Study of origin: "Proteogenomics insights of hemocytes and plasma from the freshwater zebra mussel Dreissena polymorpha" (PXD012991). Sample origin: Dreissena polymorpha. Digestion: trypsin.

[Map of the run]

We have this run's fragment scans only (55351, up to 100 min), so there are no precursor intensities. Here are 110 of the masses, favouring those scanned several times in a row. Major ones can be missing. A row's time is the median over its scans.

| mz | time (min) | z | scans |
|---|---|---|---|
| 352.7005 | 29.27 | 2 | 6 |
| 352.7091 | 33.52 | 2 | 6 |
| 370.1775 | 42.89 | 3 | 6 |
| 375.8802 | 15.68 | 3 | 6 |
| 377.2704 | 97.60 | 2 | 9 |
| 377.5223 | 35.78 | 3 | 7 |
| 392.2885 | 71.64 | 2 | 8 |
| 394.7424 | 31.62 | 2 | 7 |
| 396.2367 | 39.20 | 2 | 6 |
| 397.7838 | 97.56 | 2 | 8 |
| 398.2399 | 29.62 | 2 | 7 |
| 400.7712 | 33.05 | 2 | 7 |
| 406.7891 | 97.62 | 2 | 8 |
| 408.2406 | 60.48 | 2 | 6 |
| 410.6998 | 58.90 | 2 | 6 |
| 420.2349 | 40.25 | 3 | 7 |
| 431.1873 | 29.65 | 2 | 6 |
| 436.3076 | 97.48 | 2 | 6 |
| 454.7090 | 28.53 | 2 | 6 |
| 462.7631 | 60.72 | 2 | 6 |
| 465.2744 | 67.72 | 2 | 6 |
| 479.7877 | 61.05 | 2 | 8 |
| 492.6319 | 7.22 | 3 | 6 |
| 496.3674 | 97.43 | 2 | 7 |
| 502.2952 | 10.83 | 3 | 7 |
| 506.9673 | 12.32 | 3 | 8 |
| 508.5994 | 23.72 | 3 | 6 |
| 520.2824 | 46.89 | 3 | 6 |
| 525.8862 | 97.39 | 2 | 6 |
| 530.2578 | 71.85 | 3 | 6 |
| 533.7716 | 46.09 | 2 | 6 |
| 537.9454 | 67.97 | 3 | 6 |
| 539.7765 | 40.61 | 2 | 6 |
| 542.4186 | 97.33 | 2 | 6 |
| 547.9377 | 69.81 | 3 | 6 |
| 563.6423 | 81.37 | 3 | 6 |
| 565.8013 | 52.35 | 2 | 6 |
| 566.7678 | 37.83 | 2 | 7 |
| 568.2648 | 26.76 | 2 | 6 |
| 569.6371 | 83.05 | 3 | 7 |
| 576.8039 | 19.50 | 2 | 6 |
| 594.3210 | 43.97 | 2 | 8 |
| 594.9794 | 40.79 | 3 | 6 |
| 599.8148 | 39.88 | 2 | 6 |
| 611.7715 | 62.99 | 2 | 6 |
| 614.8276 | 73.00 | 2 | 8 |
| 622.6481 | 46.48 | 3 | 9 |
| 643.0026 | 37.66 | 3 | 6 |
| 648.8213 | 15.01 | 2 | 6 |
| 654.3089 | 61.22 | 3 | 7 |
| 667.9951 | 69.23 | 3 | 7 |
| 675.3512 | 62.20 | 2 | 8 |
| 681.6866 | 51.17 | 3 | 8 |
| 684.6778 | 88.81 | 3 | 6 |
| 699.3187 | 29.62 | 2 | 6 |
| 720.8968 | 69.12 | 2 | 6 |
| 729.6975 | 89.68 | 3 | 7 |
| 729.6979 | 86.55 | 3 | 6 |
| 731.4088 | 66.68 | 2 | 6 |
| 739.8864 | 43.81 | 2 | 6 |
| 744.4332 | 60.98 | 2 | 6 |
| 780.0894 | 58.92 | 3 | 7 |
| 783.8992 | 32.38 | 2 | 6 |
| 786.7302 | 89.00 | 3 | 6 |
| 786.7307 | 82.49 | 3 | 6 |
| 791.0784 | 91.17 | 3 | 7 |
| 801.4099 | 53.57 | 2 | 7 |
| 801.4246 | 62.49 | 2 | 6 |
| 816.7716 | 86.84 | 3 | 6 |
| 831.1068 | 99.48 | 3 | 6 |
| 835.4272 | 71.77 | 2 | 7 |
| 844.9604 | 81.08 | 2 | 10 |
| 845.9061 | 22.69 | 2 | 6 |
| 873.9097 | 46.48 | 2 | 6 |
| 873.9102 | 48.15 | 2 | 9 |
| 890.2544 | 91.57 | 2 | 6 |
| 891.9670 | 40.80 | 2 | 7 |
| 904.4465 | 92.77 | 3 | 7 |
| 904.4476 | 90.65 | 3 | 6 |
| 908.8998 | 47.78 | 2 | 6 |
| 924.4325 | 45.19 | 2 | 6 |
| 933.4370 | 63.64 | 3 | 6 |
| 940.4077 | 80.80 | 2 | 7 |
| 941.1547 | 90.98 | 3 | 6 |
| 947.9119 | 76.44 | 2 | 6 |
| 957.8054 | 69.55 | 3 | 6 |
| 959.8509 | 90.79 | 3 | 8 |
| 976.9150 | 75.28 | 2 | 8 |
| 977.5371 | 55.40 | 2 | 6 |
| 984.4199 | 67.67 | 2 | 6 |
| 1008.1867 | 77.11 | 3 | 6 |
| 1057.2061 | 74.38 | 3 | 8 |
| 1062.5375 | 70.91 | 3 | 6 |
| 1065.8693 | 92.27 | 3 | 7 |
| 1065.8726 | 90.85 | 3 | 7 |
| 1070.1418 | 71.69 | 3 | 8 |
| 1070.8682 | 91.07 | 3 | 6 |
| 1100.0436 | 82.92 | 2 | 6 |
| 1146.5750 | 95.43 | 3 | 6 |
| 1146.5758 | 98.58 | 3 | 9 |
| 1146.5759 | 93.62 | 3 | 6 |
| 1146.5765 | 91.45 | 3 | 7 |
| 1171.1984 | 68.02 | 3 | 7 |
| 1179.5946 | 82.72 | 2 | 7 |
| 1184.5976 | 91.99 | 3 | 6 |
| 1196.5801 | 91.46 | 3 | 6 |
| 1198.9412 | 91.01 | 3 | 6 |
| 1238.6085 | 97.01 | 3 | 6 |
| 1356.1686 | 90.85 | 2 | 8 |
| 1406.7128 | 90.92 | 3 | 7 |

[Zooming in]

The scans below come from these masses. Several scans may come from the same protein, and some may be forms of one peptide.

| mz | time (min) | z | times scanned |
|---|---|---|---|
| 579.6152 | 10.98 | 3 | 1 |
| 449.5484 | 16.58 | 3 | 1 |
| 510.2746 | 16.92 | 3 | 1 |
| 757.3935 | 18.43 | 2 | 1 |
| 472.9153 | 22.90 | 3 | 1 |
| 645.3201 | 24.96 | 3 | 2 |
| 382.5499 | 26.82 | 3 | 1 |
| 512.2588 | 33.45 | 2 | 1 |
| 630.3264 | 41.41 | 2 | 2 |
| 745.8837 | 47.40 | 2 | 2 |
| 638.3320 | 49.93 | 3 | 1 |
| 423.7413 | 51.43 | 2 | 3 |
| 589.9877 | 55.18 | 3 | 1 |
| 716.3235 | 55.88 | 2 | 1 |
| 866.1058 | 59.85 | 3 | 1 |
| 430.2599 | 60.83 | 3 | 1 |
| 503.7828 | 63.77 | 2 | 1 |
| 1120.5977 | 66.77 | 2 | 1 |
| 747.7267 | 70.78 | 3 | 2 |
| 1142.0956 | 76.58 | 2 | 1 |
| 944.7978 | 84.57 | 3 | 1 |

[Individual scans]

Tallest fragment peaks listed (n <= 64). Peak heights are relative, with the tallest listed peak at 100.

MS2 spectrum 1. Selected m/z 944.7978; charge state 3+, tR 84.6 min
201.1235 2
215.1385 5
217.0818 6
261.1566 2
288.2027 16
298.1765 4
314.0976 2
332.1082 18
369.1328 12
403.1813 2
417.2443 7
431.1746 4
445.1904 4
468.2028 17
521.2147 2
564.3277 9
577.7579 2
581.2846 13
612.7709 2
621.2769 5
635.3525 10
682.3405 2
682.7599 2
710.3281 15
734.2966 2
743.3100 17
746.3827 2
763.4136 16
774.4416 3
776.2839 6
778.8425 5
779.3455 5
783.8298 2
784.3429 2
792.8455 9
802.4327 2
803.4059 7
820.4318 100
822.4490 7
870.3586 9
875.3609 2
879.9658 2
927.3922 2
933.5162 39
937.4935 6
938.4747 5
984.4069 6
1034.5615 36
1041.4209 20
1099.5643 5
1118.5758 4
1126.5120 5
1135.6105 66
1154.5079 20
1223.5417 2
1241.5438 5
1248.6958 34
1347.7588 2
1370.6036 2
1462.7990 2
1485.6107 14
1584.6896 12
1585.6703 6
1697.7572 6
Match: AC[+57.0215]HVLEC[+57.0215]GGGLSEDVITTIGQAFELR
Match probability: 99%
From: SHC-transforming protein 1 (DPMN_115168, A0A9D4QTI0)
Matched peaks: 201.1235 -> LS internal, 215.1385 -> IT internal, 217.0818 -> SE internal, 288.2027 -> y2, 314.0976 -> SED-H2O internal, 332.1082 -> SED internal, 369.1328 -> b3, 417.2443 -> y3, 431.1746 -> SEDV internal, 445.1904 -> LSED internal, 468.2028 -> b4, 521.2147 -> b10 2+, 577.7579 -> b11 2+, 581.2846 -> b5, 621.2769 -> b12 2+, 635.3525 -> y5, 710.3281 -> b6, 734.2966 -> b14-H2O 2+, 743.3100 -> b14 2+, 746.3827 -> y6-NH3, 763.4136 -> y6, 783.8298 -> b15-H2O 2+, 792.8455 -> b15 2+, 802.4327 -> y7-H2O, 803.4059 -> y7-NH3, 820.4318 -> y7, 870.3586 -> b7, 927.3922 -> b8, 933.5162 -> y8, 984.4069 -> b9, 1034.5615 -> y9, 1041.4209 -> b10, 1118.5758 -> y10-NH3, 1126.5120 -> b22-NH3 2+, 1135.6105 -> y10, 1154.5079 -> b11, 1223.5417 -> b12-H2O, 1241.5438 -> b12, 1248.6958 -> y11, 1347.7588 -> y12, 1370.6036 -> b13, 1462.7990 -> y13, 1485.6107 -> b14, 1584.6896 -> b15, 1697.7572 -> b16

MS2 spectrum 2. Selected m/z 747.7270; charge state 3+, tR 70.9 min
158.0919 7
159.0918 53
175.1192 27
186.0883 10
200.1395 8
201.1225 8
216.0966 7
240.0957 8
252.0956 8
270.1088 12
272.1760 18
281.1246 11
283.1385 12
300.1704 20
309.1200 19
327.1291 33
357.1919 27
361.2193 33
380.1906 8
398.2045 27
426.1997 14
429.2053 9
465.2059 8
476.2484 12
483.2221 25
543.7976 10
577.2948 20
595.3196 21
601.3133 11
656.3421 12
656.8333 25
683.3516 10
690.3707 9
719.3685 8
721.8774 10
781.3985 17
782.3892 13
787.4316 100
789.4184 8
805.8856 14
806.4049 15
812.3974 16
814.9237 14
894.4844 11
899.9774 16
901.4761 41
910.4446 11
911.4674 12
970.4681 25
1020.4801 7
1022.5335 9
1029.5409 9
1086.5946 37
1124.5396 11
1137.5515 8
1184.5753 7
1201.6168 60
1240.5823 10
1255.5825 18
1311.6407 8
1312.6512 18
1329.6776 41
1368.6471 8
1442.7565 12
Match: QGTGVGLWIQN[+0.9840]GKNPLTDSVR
Match probability: 99%
From: Uncharacterized protein (DPMN_165469, A0A9D4EVD6)
Matched peaks: 158.0919 -> a2, 159.0918 -> imm W, 175.1192 -> y1, 186.0883 -> b2, 216.0966 -> GTG internal, 270.1088 -> b3-NH3, 272.1760 -> LW-CO internal, 300.1704 -> LW internal, 327.1291 -> b4-NH3, 357.1919 -> GLW internal, 361.2193 -> y3, 426.1997 -> b5-NH3, 476.2484 -> y4, 483.2221 -> b6-NH3, 543.7976 -> y10 2+, 577.2948 -> y5, 595.3196 -> b7-H2O, 601.3133 -> y11 2+, 656.3421 -> y12-H2O 2+, 656.8333 -> y12-NH3 2+, 719.3685 -> b14-NH3 2+, 721.8774 -> y13 2+, 781.3985 -> b8-H2O, 782.3892 -> b8-NH3, 787.4316 -> y7, 806.4049 -> y14-NH3 2+, 814.9237 -> y14 2+, 894.4844 -> b9-H2O, 899.9774 -> y16 2+, 901.4761 -> y8, 1022.5335 -> b10-H2O, 1086.5946 -> y10, 1201.6168 -> y11, 1312.6512 -> y12-NH3, 1329.6776 -> y12, 1442.7565 -> y13

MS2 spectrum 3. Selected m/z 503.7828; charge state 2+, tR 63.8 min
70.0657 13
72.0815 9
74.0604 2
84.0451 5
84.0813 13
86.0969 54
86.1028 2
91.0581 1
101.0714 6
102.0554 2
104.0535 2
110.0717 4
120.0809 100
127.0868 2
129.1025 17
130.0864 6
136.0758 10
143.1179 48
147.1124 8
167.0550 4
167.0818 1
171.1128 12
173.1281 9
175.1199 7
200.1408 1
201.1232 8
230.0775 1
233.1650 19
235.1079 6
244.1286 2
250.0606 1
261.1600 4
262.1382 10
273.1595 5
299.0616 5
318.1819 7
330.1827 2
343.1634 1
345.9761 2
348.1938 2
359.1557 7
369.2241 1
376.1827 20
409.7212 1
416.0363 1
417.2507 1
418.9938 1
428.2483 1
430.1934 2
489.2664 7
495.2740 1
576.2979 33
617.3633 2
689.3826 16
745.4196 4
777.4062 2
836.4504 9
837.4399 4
Match: LGLAYVQDK
Match probability: 95%
From: Uncharacterized protein (DPMN_120531, A0A9D4GP54)
Matched peaks: 72.0815 -> imm V, 84.0451 -> imm Q-NH3, 84.0813 -> imm K-NH3, 86.0969 -> imm L/I, 101.0714 -> imm Q, 129.1025 -> y1-H2O, 130.0864 -> y1-NH3, 136.0758 -> imm Y, 143.1179 -> a2, 147.1124 -> y1, 171.1128 -> b2, 244.1286 -> y2-H2O, 262.1382 -> y2, 348.1938 -> LAY internal, 409.7212 -> y7-H2O 2+, 489.2664 -> y4, 495.2740 -> precursor-NH3 2+, 617.3633 -> b6, 745.4196 -> b7, 836.4504 -> y7

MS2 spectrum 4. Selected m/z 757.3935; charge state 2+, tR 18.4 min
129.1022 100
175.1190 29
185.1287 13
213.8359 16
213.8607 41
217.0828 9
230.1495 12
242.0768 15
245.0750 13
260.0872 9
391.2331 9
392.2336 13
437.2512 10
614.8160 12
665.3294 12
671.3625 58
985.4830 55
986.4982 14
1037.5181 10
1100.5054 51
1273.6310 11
Match: no reliable match

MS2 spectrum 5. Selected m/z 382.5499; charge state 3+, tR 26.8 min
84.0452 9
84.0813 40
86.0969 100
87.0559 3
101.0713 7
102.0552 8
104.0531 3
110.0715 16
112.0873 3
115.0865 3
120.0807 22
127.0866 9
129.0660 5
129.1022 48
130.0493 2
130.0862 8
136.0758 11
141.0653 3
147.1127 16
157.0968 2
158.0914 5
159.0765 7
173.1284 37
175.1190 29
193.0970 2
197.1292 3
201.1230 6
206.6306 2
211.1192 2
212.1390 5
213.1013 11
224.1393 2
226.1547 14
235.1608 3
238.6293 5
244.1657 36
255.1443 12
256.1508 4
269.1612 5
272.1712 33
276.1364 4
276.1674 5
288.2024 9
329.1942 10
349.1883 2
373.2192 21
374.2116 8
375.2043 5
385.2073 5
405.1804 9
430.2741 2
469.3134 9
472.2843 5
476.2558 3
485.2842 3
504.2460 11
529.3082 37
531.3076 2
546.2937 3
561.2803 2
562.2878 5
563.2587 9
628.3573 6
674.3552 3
Match: M[+15.9949]KEVLGVTPR
Match probability: 98%
From: NAD-dependent epimerase/dehydratase domain-containing protein (DPMN_002050, A0A9D4MLH6)
Matched peaks: 84.0452 -> imm E-H2O, 84.0813 -> imm K-NH3, 86.0969 -> imm L/I, 102.0552 -> imm E, 104.0531 -> imm M, 112.0873 -> imm R-NH3, 158.0914 -> y1-NH3, 175.1190 -> y1, 212.1390 -> b2-CH4SO, 255.1443 -> y2-NH3, 256.1508 -> y5-H2O 2+, 272.1712 -> y2, 276.1364 -> b2, 373.2192 -> y3, 405.1804 -> b3, 472.2843 -> y4, 476.2558 -> a4, 504.2460 -> b4, 529.3082 -> y5, 674.3552 -> b6

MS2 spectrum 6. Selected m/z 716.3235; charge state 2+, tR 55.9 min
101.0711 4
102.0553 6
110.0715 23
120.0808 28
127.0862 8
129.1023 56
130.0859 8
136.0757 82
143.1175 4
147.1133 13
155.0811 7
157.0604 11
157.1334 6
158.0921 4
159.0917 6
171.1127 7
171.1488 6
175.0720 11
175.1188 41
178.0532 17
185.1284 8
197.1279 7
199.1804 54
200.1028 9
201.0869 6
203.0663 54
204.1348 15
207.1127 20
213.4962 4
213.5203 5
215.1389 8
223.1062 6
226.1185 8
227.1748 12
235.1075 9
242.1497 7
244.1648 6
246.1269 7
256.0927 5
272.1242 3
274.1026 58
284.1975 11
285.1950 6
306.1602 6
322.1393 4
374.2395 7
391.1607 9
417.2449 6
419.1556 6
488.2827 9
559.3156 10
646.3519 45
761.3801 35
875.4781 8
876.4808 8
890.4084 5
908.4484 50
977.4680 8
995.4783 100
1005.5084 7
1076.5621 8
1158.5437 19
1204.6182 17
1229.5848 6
Match: SDAYSFDSAALER
Match probability: 99%
From: AAA+ ATPase domain-containing protein (DPMN_129490, A0A9D4JYB0)
Matched peaks: 102.0553 -> imm E, 120.0808 -> imm F, 136.0757 -> imm Y, 157.1334 -> AL-CO internal, 158.0921 -> y1-NH3, 175.0720 -> a2, 175.1188 -> y1, 185.1284 -> AL internal, 203.0663 -> b2, 207.1127 -> AY-CO internal, 235.1075 -> AY internal, 256.0927 -> b3-H2O, 274.1026 -> b3, 322.1393 -> AYS internal, 417.2449 -> y3, 419.1556 -> b4-H2O, 488.2827 -> y4, 559.3156 -> y5, 646.3519 -> y6, 761.3801 -> y7, 908.4484 -> y8, 977.4680 -> y9-H2O, 995.4783 -> y9, 1158.5437 -> y10, 1229.5848 -> y11

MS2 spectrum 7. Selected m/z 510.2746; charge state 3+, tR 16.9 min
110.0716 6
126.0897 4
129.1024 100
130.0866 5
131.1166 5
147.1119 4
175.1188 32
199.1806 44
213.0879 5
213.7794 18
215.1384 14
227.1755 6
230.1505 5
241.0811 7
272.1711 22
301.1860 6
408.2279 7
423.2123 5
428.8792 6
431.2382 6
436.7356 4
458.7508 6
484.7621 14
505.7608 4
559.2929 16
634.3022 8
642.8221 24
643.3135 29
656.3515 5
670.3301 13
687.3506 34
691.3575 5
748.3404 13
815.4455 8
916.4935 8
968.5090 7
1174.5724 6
Match: LLQEETKQQQQR
Match probability: 99%
From: AAA+ ATPase domain-containing protein (DPMN_129490, A0A9D4JYB0)
Matched peaks: 175.1188 -> y1, 199.1806 -> a2, 227.1755 -> b2, 230.1505 -> TK internal, 408.2279 -> y6 2+, 431.2382 -> y3, 458.7508 -> y7 2+, 559.2929 -> y4, 642.8221 -> y10-H2O 2+, 643.3135 -> y10-NH3 2+, 670.3301 -> y5-NH3, 687.3506 -> y5, 815.4455 -> y6, 916.4935 -> y7, 1174.5724 -> y9

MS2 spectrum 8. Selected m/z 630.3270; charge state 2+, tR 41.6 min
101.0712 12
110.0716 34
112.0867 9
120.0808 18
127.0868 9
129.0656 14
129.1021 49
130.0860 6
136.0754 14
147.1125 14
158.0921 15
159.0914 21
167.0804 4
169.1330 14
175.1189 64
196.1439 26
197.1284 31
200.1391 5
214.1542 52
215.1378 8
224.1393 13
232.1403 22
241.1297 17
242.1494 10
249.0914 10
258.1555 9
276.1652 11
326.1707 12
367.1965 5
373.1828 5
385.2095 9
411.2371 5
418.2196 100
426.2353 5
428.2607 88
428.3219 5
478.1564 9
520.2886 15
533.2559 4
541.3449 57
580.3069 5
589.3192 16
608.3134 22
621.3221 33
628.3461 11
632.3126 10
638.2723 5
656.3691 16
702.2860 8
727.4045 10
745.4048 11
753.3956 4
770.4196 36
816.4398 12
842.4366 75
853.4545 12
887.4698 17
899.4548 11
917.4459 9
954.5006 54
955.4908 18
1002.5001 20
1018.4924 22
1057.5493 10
Match: TRDAALVDGWR
Match probability: 99%
From: Uncharacterized protein (DPMN_165469, A0A9D4EVD6)
Matched peaks: 112.0867 -> imm R-NH3, 158.0921 -> y1-NH3, 159.0914 -> imm W, 175.1189 -> y1, 241.1297 -> b2-NH3, 258.1555 -> b2, 373.1828 -> b3, 385.2095 -> LVDG internal, 418.2196 -> y3, 533.2559 -> y4, 621.3221 -> precursor-H2O 2+, 628.3461 -> b6, 632.3126 -> y5, 727.4045 -> b7, 745.4048 -> y6, 816.4398 -> y7, 842.4366 -> b8, 887.4698 -> y8, 899.4548 -> b9, 1002.5001 -> y9
Apparently also in the isolation window: QITM[+15.9949]NDLPVGR/2 at m/z 630.33, with 232.1403 -> y2, 242.1494 -> b2, 428.2607 -> y4, 541.3449 -> y5, 656.3691 -> y6, 770.4196 -> y7, 917.4459 -> y8, 1018.4924 -> y9

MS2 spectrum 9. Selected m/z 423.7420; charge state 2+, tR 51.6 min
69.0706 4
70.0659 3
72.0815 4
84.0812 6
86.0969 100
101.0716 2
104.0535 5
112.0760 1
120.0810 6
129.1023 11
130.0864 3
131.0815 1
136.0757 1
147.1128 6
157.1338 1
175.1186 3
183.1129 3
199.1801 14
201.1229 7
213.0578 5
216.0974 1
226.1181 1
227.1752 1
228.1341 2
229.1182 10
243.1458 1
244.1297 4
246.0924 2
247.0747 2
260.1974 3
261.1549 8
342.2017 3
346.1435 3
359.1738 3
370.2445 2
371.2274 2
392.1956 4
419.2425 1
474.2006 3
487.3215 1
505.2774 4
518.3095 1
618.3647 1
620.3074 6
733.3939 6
Match: ILDLMNK
Match probability: 90%
Matched peaks: 84.0812 -> imm K-NH3, 86.0969 -> imm L/I, 104.0535 -> imm M, 129.1023 -> y1-H2O, 130.0864 -> y1-NH3, 147.1128 -> y1, 199.1801 -> a2, 201.1229 -> LD-CO internal, 227.1752 -> b2, 229.1182 -> LD internal, 243.1458 -> y2-H2O, 244.1297 -> y2-NH3, 246.0924 -> MN internal, 261.1549 -> y2, 342.2017 -> b3, 359.1738 -> LMN internal, 392.1956 -> y3, 474.2006 -> DLMN internal, 505.2774 -> y4, 620.3074 -> y5, 733.3939 -> y6

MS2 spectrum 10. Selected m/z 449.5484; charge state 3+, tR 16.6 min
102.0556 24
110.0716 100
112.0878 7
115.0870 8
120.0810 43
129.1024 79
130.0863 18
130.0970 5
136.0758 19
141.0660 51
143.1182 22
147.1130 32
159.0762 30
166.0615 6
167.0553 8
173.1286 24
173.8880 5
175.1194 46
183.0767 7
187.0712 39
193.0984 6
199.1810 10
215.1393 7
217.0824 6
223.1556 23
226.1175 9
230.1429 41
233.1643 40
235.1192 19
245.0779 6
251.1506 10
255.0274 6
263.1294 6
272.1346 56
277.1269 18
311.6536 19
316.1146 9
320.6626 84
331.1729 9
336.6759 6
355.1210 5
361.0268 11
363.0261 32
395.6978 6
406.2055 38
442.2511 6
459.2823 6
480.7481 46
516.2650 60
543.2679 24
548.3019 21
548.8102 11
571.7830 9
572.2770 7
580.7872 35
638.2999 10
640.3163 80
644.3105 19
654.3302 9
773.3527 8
Match: ADEAGLESDRQR
Match probability: 99%
From: Uncharacterized protein (DPMN_015653, A0A9D4ND18)
Matched peaks: 102.0556 -> imm E, 112.0878 -> imm R-NH3, 159.0762 -> a2, 175.1194 -> y1, 187.0712 -> b2, 230.1429 -> y3 2+, 316.1146 -> b3, 331.1729 -> y5 2+, 395.6978 -> y6 2+, 442.2511 -> y3-NH3, 459.2823 -> y3, 480.7481 -> y8 2+, 516.2650 -> y9 2+, 571.7830 -> y10-H2O 2+, 572.2770 -> y10-NH3 2+, 580.7872 -> y10 2+, 638.2999 -> y11 2+, 644.3105 -> y5-NH3, 773.3527 -> y6-NH3

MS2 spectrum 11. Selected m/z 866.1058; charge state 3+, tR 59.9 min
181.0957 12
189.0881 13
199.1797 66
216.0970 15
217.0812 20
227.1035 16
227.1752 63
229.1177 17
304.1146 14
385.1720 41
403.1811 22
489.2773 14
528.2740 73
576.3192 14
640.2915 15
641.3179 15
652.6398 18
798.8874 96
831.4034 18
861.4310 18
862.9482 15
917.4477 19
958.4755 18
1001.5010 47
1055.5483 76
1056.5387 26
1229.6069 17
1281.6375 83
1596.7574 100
Match: LLASQSDVSVPSMPEPPKEDLNSR
Match probability: 90%
From: Thioredoxin domain-containing protein (DPMN_067143, A0A9D4BTD9)
Matched peaks: 199.1797 -> a2, 216.0970 -> SQ internal, 227.1035 -> PE internal, 227.1752 -> b2, 229.1177 -> DL internal, 489.2773 -> y4, 528.2740 -> y9 2+, 641.3179 -> y11 2+, 798.8874 -> y14 2+, 861.4310 -> y7, 1055.5483 -> y9, 1281.6375 -> y11, 1596.7574 -> y14

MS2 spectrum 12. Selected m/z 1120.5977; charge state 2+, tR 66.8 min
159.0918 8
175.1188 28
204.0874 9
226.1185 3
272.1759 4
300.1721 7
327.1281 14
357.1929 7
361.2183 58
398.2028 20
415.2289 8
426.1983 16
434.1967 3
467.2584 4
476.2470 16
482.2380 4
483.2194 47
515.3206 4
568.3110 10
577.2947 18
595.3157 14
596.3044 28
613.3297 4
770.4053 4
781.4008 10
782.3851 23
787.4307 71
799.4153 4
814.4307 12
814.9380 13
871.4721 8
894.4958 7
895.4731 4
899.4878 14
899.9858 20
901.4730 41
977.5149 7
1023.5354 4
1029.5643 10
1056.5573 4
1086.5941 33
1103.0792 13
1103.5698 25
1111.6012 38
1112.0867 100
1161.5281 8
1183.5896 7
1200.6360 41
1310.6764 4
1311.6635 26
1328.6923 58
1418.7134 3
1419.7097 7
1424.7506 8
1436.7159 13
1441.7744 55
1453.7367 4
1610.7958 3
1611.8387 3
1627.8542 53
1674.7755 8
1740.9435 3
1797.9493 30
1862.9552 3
Compared with scan 2, the neutral mass is about 0.98 Da lighter. Recurring here: scan 2's y1, y3, y4, y5, y7, y8 and y10. Shifted by that mass, divided by the ion's charge: that scan's y11 to 1200.6360, y12 to 1328.6923, y13 to 1441.7744, y14 2+ to 814.4307, y16 2+ to 899.4878.
Match: QGTGVGLWIQNGKNPLTDSVR
Match probability: 99%
From: Uncharacterized protein (DPMN_165469, A0A9D4EVD6)
Matched peaks: 159.0918 -> imm W, 175.1188 -> y1, 272.1759 -> LW-CO internal, 300.1721 -> LW internal, 327.1281 -> b4-NH3, 357.1929 -> GLW internal, 361.2183 -> y3, 426.1983 -> b5-NH3, 476.2470 -> y4, 482.2380 -> b6-H2O, 483.2194 -> b6-NH3, 577.2947 -> y5, 595.3157 -> b7-H2O, 596.3044 -> b7-NH3, 613.3297 -> b7, 770.4053 -> y7-NH3, 781.4008 -> b8-H2O, 782.3851 -> b8-NH3, 787.4307 -> y7, 799.4153 -> b8, 814.4307 -> y14 2+, 814.9380 -> y14 2+ 13C, 894.4958 -> b9-H2O, 895.4731 -> b9-NH3, 899.4878 -> y16 2+, 899.9858 -> y16 2+ 13C, 901.4730 -> y8, 977.5149 -> y18 2+, 1023.5354 -> b10-NH3, 1029.5643 -> y9, 1056.5573 -> y20 2+, 1086.5941 -> y10, 1111.6012 -> precursor-H2O 2+, 1112.0867 -> precursor-NH3 2+, 1183.5896 -> y11-NH3, 1200.6360 -> y11, 1310.6764 -> y12-H2O, 1311.6635 -> y12-NH3, 1328.6923 -> y12, 1424.7506 -> y13-NH3, 1436.7159 -> b14-NH3, 1441.7744 -> y13, 1453.7367 -> b14, 1627.8542 -> y14, 1740.9435 -> y15, 1797.9493 -> y16, 1862.9552 -> b18-NH3

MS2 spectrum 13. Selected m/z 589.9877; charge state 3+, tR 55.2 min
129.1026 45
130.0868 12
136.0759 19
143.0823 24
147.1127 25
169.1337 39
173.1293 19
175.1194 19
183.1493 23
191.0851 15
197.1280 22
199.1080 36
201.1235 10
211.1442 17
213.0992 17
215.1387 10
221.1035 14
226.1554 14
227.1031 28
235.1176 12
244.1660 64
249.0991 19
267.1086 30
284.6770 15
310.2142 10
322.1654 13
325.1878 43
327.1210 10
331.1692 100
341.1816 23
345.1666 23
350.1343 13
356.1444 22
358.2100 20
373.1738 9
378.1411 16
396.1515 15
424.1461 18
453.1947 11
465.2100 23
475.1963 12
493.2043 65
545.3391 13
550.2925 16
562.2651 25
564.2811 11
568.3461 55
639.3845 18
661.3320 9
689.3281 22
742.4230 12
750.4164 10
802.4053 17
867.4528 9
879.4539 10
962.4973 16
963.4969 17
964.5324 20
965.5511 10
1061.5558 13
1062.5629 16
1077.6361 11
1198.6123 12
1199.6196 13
Match: SFFTAKALNM[+15.9949]AIPGGPK as its M+2 isotope
Match probability: 70%
Also possible: none of these (prob. 30%)
From: Pre-mRNA-processing-splicing factor 8 (DPMN_007464, A0A9D4MTB7), if the peptide is right
Matched peaks: 129.1026 -> y1-H2O, 130.0868 -> y1-NH3, 147.1127 -> y1, 226.1554 -> y2-H2O, 244.1660 -> y2, 284.6770 -> y6 2+, 325.1878 -> IPGG internal, 341.1816 -> y4-NH3, 358.2100 -> y4, 465.2100 -> b4-H2O, 564.2811 -> b10 2+, 568.3461 -> y6, 639.3845 -> y7, 963.4969 -> b9-NH3

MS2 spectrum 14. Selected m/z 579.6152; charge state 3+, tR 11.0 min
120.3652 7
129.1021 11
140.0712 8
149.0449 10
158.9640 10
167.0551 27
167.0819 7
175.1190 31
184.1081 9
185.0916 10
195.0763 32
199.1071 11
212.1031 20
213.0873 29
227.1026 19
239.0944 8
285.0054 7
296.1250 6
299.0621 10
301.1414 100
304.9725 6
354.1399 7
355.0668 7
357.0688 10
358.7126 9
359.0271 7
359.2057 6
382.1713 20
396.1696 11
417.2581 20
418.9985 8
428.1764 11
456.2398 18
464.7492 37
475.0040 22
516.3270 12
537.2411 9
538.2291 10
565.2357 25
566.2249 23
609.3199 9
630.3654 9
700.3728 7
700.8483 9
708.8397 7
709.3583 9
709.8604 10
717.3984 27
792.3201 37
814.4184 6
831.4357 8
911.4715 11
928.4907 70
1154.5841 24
Match: unidentified

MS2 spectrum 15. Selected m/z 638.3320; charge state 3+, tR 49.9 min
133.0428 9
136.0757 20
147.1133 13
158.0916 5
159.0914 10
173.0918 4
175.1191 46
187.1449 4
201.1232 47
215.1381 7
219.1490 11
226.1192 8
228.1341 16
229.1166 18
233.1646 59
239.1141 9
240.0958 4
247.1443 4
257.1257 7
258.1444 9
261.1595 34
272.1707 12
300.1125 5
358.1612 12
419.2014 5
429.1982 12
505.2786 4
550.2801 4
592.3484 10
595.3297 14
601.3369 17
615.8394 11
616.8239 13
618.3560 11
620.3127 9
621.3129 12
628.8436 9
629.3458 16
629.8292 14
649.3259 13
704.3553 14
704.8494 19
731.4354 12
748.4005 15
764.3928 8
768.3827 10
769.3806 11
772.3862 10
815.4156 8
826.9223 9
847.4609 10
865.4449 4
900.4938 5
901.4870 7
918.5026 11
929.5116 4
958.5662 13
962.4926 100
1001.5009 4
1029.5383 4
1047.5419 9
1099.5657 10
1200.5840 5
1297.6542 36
Match: IFVQQPTHPTYPSLER
Match probability: 90%
From: K Homology domain-containing protein (DPMN_015638, A0A9D4ND08)
Matched peaks: 136.0757 -> imm Y, 158.0916 -> y1-NH3, 175.1191 -> y1, 201.1232 -> SL internal, 219.1490 -> FV-CO internal, 226.1192 -> QP internal, 228.1341 -> VQ internal, 233.1646 -> a2, 239.1141 -> TH internal, 247.1443 -> FV internal, 257.1257 -> QQ internal, 261.1595 -> b2, 550.2801 -> y9 2+, 649.3259 -> y11 2+, 704.3553 -> y12-H2O 2+, 704.8494 -> y12-NH3 2+, 764.3928 -> y6, 768.3827 -> y13-H2O 2+, 826.9223 -> y14 2+, 865.4449 -> y7, 962.4926 -> y8, 1297.6542 -> y11

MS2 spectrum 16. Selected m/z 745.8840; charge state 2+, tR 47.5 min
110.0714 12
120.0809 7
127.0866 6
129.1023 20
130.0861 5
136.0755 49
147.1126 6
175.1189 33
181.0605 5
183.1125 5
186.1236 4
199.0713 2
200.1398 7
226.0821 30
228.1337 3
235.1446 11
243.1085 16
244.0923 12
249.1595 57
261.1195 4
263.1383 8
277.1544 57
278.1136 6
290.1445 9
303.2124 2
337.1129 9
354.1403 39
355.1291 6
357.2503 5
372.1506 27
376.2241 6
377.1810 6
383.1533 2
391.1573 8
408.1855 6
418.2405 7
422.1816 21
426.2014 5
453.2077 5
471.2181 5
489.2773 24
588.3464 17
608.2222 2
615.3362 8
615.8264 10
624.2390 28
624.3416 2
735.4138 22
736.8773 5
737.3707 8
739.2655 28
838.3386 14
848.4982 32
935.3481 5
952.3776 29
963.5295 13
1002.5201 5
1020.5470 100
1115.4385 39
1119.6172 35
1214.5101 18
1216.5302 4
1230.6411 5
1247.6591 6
Match: not identified

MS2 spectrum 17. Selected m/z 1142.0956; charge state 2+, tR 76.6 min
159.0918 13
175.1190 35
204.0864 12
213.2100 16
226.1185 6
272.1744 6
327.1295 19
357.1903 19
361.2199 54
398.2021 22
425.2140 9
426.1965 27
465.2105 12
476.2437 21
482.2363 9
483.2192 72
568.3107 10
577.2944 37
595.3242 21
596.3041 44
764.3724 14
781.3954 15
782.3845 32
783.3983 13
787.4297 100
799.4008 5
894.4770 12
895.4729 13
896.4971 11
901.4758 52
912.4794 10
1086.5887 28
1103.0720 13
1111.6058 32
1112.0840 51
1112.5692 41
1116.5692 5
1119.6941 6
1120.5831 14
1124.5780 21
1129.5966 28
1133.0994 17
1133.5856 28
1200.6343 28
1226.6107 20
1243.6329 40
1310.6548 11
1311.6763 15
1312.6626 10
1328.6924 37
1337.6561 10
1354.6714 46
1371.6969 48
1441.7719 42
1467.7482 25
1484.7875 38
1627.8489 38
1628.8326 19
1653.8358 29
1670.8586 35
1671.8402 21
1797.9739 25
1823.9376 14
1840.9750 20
Compared with scan 12, this peptide measures about 43.00 Da heavier. Recurring here: scan 12's b8, y1, y3, y4, y5, y7 and y8. Moved by the same mass: that scan's y10 to 1129.5966, y11 to 1243.6329, y12 to 1371.6969, y13 to 1484.7875, y14 to 1670.8586.
Match: QGTGVGLWIQNGK[+43.0058]NPLTDSVR
Match probability: 90%
From: Uncharacterized protein (DPMN_165469, A0A9D4EVD6)
Matched peaks: 159.0918 -> imm W, 175.1190 -> y1, 327.1295 -> b4-NH3, 357.1903 -> GLW internal, 361.2199 -> y3, 425.2140 -> b5-H2O, 426.1965 -> b5-NH3, 476.2437 -> y4, 482.2363 -> b6-H2O, 483.2192 -> b6-NH3, 577.2944 -> y5, 595.3242 -> b7-H2O, 596.3041 -> b7-NH3, 781.3954 -> b8-H2O, 782.3845 -> b8-NH3, 787.4297 -> y7, 799.4008 -> b8, 894.4770 -> b9-H2O, 895.4729 -> b9-NH3, 901.4758 -> y8, 1112.5692 -> y10-NH3, 1129.5966 -> y10, 1133.0994 -> precursor-H2O 2+, 1133.5856 -> precursor-NH3 2+, 1226.6107 -> y11-NH3, 1243.6329 -> y11, 1354.6714 -> y12-NH3, 1371.6969 -> y12, 1467.7482 -> y13-NH3, 1484.7875 -> y13, 1653.8358 -> y14-NH3, 1670.8586 -> y14, 1823.9376 -> y16-NH3, 1840.9750 -> y16

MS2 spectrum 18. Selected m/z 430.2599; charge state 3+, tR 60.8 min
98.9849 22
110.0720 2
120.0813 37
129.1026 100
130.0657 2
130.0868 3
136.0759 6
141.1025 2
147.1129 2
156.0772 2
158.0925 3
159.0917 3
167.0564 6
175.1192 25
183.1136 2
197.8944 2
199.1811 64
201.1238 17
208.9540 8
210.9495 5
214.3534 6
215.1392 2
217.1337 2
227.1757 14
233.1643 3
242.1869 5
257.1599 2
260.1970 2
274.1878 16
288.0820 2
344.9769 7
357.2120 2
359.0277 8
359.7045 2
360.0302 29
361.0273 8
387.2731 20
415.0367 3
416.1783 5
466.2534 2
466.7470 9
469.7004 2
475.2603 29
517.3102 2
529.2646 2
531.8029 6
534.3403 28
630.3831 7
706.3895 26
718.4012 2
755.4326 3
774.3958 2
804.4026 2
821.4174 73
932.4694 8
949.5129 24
Match: LLIKDGDFLVR
Match probability: 99%
From: SHC-transforming protein 1 (DPMN_115168, A0A9D4QTI0)
Matched peaks: 120.0813 -> imm F, 158.0925 -> y1-NH3, 175.1192 -> y1, 199.1811 -> a2, 227.1757 -> b2, 242.1869 -> IK internal, 257.1599 -> y2-NH3, 274.1878 -> y2, 288.0820 -> DGD internal, 357.2120 -> IKD internal, 387.2731 -> y3, 416.1783 -> KDGD internal, 466.2534 -> y8-H2O 2+, 466.7470 -> y8-NH3 2+, 475.2603 -> y8 2+, 517.3102 -> y4-NH3, 531.8029 -> y9 2+, 534.3403 -> y4, 706.3895 -> y6, 755.4326 -> b7, 821.4174 -> y7, 949.5129 -> y8

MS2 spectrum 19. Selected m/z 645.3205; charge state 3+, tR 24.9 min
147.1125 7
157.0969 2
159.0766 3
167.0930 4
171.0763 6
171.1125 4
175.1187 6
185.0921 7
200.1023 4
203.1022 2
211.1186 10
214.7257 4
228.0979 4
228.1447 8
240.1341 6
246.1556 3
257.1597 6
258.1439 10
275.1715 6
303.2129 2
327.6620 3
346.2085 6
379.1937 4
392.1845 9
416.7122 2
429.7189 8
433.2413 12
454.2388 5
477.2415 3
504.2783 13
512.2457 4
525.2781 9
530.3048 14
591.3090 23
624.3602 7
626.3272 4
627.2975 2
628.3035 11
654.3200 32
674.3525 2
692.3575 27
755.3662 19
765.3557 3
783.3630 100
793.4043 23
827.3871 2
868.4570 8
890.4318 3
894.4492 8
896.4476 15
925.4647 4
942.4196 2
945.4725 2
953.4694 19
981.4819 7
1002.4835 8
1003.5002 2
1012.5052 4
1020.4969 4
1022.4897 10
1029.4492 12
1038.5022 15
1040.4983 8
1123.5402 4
Match: ARPEAEEIGSTTTSASAQK
Match probability: 99%
From: Signal peptidase complex subunit 1 (DPMN_119604, A0A9D4JS31)
Matched peaks: 147.1125 -> y1, 159.0766 -> SA internal, 171.1125 -> IG internal, 185.0921 -> TT-H2O internal, 200.1023 -> AQ internal, 203.1022 -> TT internal, 211.1186 -> b2-NH3, 228.1447 -> b2, 257.1597 -> y2-H2O, 258.1439 -> y2-NH3, 275.1715 -> y2, 327.6620 -> b6 2+, 346.2085 -> y3, 392.1845 -> b7 2+, 433.2413 -> y4, 454.2388 -> b4, 477.2415 -> b9 2+, 504.2783 -> y5, 512.2457 -> b10-NH3 2+, 525.2781 -> b5, 591.3090 -> y6, 626.3272 -> a6, 654.3200 -> b6, 674.3525 -> y7-H2O, 692.3575 -> y7, 755.3662 -> a7, 765.3557 -> b7-H2O, 783.3630 -> b7, 793.4043 -> y8, 868.4570 -> a8, 894.4492 -> y9, 896.4476 -> b8, 953.4694 -> b9, 981.4819 -> y10, 1012.5052 -> a10, 1020.4969 -> y11-H2O, 1022.4897 -> b10-H2O, 1038.5022 -> y11, 1040.4983 -> b10, 1123.5402 -> b11-H2O

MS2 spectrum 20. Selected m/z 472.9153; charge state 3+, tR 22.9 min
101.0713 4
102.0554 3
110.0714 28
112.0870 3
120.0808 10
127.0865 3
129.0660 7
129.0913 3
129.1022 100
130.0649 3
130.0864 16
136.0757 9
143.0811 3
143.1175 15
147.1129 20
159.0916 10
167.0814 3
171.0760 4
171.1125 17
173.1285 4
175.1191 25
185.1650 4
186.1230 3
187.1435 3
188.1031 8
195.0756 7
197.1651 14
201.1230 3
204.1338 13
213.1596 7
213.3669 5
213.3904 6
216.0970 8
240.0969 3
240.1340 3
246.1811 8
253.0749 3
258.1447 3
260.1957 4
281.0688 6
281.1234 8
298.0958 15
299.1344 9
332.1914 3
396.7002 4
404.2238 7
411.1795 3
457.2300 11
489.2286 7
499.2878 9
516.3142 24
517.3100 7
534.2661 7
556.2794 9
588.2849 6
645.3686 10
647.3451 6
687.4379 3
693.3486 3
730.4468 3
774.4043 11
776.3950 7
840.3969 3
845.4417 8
Match: KIPTHM[+15.9949]DFVGQK
Match probability: 99%
From: Signal peptidase complex subunit 1 (DPMN_119604, A0A9D4JS31)
Matched peaks: 101.0713 -> imm Q, 110.0714 -> imm H, 120.0808 -> imm F, 129.1022 -> y1-H2O, 130.0864 -> y1-NH3, 147.1129 -> y1, 258.1447 -> y2-NH3, 332.1914 -> y3, 457.2300 -> y8-CH4SO 2+, 489.2286 -> y8 2+, 534.2661 -> b9-H2O 2+, 556.2794 -> y10-CH4SO 2+, 588.2849 -> y10 2+, 693.3486 -> y6, 776.3950 -> y7-CH4SO, 840.3969 -> y7

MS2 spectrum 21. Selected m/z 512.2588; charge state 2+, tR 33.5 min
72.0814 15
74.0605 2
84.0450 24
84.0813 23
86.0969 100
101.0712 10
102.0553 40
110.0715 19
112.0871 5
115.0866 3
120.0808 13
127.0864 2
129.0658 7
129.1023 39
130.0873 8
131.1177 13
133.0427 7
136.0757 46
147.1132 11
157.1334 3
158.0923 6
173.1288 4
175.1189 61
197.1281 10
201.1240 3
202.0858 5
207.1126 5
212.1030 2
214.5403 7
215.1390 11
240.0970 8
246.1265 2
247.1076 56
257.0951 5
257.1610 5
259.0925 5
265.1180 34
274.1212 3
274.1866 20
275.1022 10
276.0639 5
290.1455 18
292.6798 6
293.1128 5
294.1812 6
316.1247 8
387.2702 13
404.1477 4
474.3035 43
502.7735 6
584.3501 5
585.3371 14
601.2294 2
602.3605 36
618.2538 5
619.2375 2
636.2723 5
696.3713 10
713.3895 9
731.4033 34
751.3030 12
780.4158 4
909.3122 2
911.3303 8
Match: unknown

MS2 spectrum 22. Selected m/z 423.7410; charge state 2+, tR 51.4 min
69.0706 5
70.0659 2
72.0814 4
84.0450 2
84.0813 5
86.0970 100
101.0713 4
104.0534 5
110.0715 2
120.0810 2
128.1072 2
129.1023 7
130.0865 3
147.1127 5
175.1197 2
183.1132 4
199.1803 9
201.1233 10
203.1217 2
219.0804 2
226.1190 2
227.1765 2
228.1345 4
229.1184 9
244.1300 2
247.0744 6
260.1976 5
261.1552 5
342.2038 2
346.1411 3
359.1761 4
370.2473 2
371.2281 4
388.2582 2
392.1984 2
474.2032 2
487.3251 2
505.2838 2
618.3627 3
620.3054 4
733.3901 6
Same precursor as scan 9 and at about the same time. Recurring here: scan 9's b2, b3, y1, y2, y3, y4, y5 and y6.
Match: ILDLMNK
Match probability: 90%
Matched peaks: 84.0813 -> imm K-NH3, 86.0970 -> imm L/I, 104.0534 -> imm M, 129.1023 -> y1-H2O, 130.0865 -> y1-NH3, 147.1127 -> y1, 199.1803 -> a2, 201.1233 -> LD-CO internal, 227.1765 -> b2, 229.1184 -> LD internal, 244.1300 -> y2-NH3, 261.1552 -> y2, 342.2038 -> b3, 359.1761 -> LMN internal, 392.1984 -> y3, 474.2032 -> DLMN internal, 505.2838 -> y4, 620.3054 -> y5, 733.3901 -> y6

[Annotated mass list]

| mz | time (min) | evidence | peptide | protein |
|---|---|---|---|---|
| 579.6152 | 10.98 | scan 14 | not assigned | - |
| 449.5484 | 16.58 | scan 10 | ADEAGLESDRQR | Uncharacterized protein (A0A9D4ND18) |
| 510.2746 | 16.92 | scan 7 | LLQEETKQQQQR | AAA+ ATPase domain-containing protein (A0A9D4JYB0) |
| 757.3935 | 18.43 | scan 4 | not assigned | - |
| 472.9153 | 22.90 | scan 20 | KIPTHM[+15.9949]DFVGQK | Signal peptidase complex subunit 1 (A0A9D4JS31) |
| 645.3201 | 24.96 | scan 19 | ARPEAEEIGSTTTSASAQK | Signal peptidase complex subunit 1 (A0A9D4JS31) |
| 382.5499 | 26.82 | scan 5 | M[+15.9949]KEVLGVTPR | NAD-dependent epimerase/dehydratase domain-containing protein (A0A9D4MLH6) |
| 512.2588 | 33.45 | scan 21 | not assigned | - |
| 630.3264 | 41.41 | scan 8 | TRDAALVDGWR | Uncharacterized protein (A0A9D4EVD6) |
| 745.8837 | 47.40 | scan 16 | not assigned | - |
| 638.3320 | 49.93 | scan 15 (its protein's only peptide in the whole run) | IFVQQPTHPTYPSLER | K Homology domain-containing protein (A0A9D4ND08) (rests on one peptide) |
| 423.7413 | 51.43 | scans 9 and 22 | ILDLMNK | - |
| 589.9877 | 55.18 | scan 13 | SFFTAKALNM[+15.9949]AIPGGPK as its M+2 isotope (uncertain) | Pre-mRNA-processing-splicing factor 8 (A0A9D4MTB7), if the peptide is right |
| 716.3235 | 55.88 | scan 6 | SDAYSFDSAALER | AAA+ ATPase domain-containing protein (A0A9D4JYB0) |
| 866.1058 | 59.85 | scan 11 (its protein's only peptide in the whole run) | LLASQSDVSVPSMPEPPKEDLNSR | Thioredoxin domain-containing protein (A0A9D4BTD9) (rests on one peptide) |
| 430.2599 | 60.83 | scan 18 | LLIKDGDFLVR | SHC-transforming protein 1 (A0A9D4QTI0) |
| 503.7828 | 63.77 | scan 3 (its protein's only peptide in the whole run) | LGLAYVQDK | Uncharacterized protein (A0A9D4GP54) (rests on one peptide) |
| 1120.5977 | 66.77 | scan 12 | QGTGVGLWIQNGKNPLTDSVR | Uncharacterized protein (A0A9D4EVD6) |
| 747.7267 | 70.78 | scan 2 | QGTGVGLWIQN[+0.9840]GKNPLTDSVR | Uncharacterized protein (A0A9D4EVD6) |
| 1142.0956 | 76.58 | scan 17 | QGTGVGLWIQNGK[+43.0058]NPLTDSVR | Uncharacterized protein (A0A9D4EVD6) |
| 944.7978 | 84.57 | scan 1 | AC[+57.0215]HVLEC[+57.0215]GGGLSEDVITTIGQAFELR | SHC-transforming protein 1 (A0A9D4QTI0) |

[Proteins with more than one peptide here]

- Scans 1 and 18: 2 peptides of SHC-transforming protein 1 (DPMN_115168, A0A9D4QTI0). These scans cover residues 174-199 and 397-407 of its 482 residues.
- Scans 2, 8, 12 and 17: 2 peptides of Uncharacterized protein (DPMN_165469, A0A9D4EVD6). These scans cover residues 51-61 and 162-182 of its 291 residues.
- Scans 6 and 7: 2 peptides of AAA+ ATPase domain-containing protein (DPMN_129490, A0A9D4JYB0). These scans cover residues 40-52 and 113-124 of its 602 residues.
- Scans 19 and 20: 2 peptides of Signal peptidase complex subunit 1 (DPMN_119604, A0A9D4JS31). These scans cover residues 13-24 and 86-104 of its 109 residues.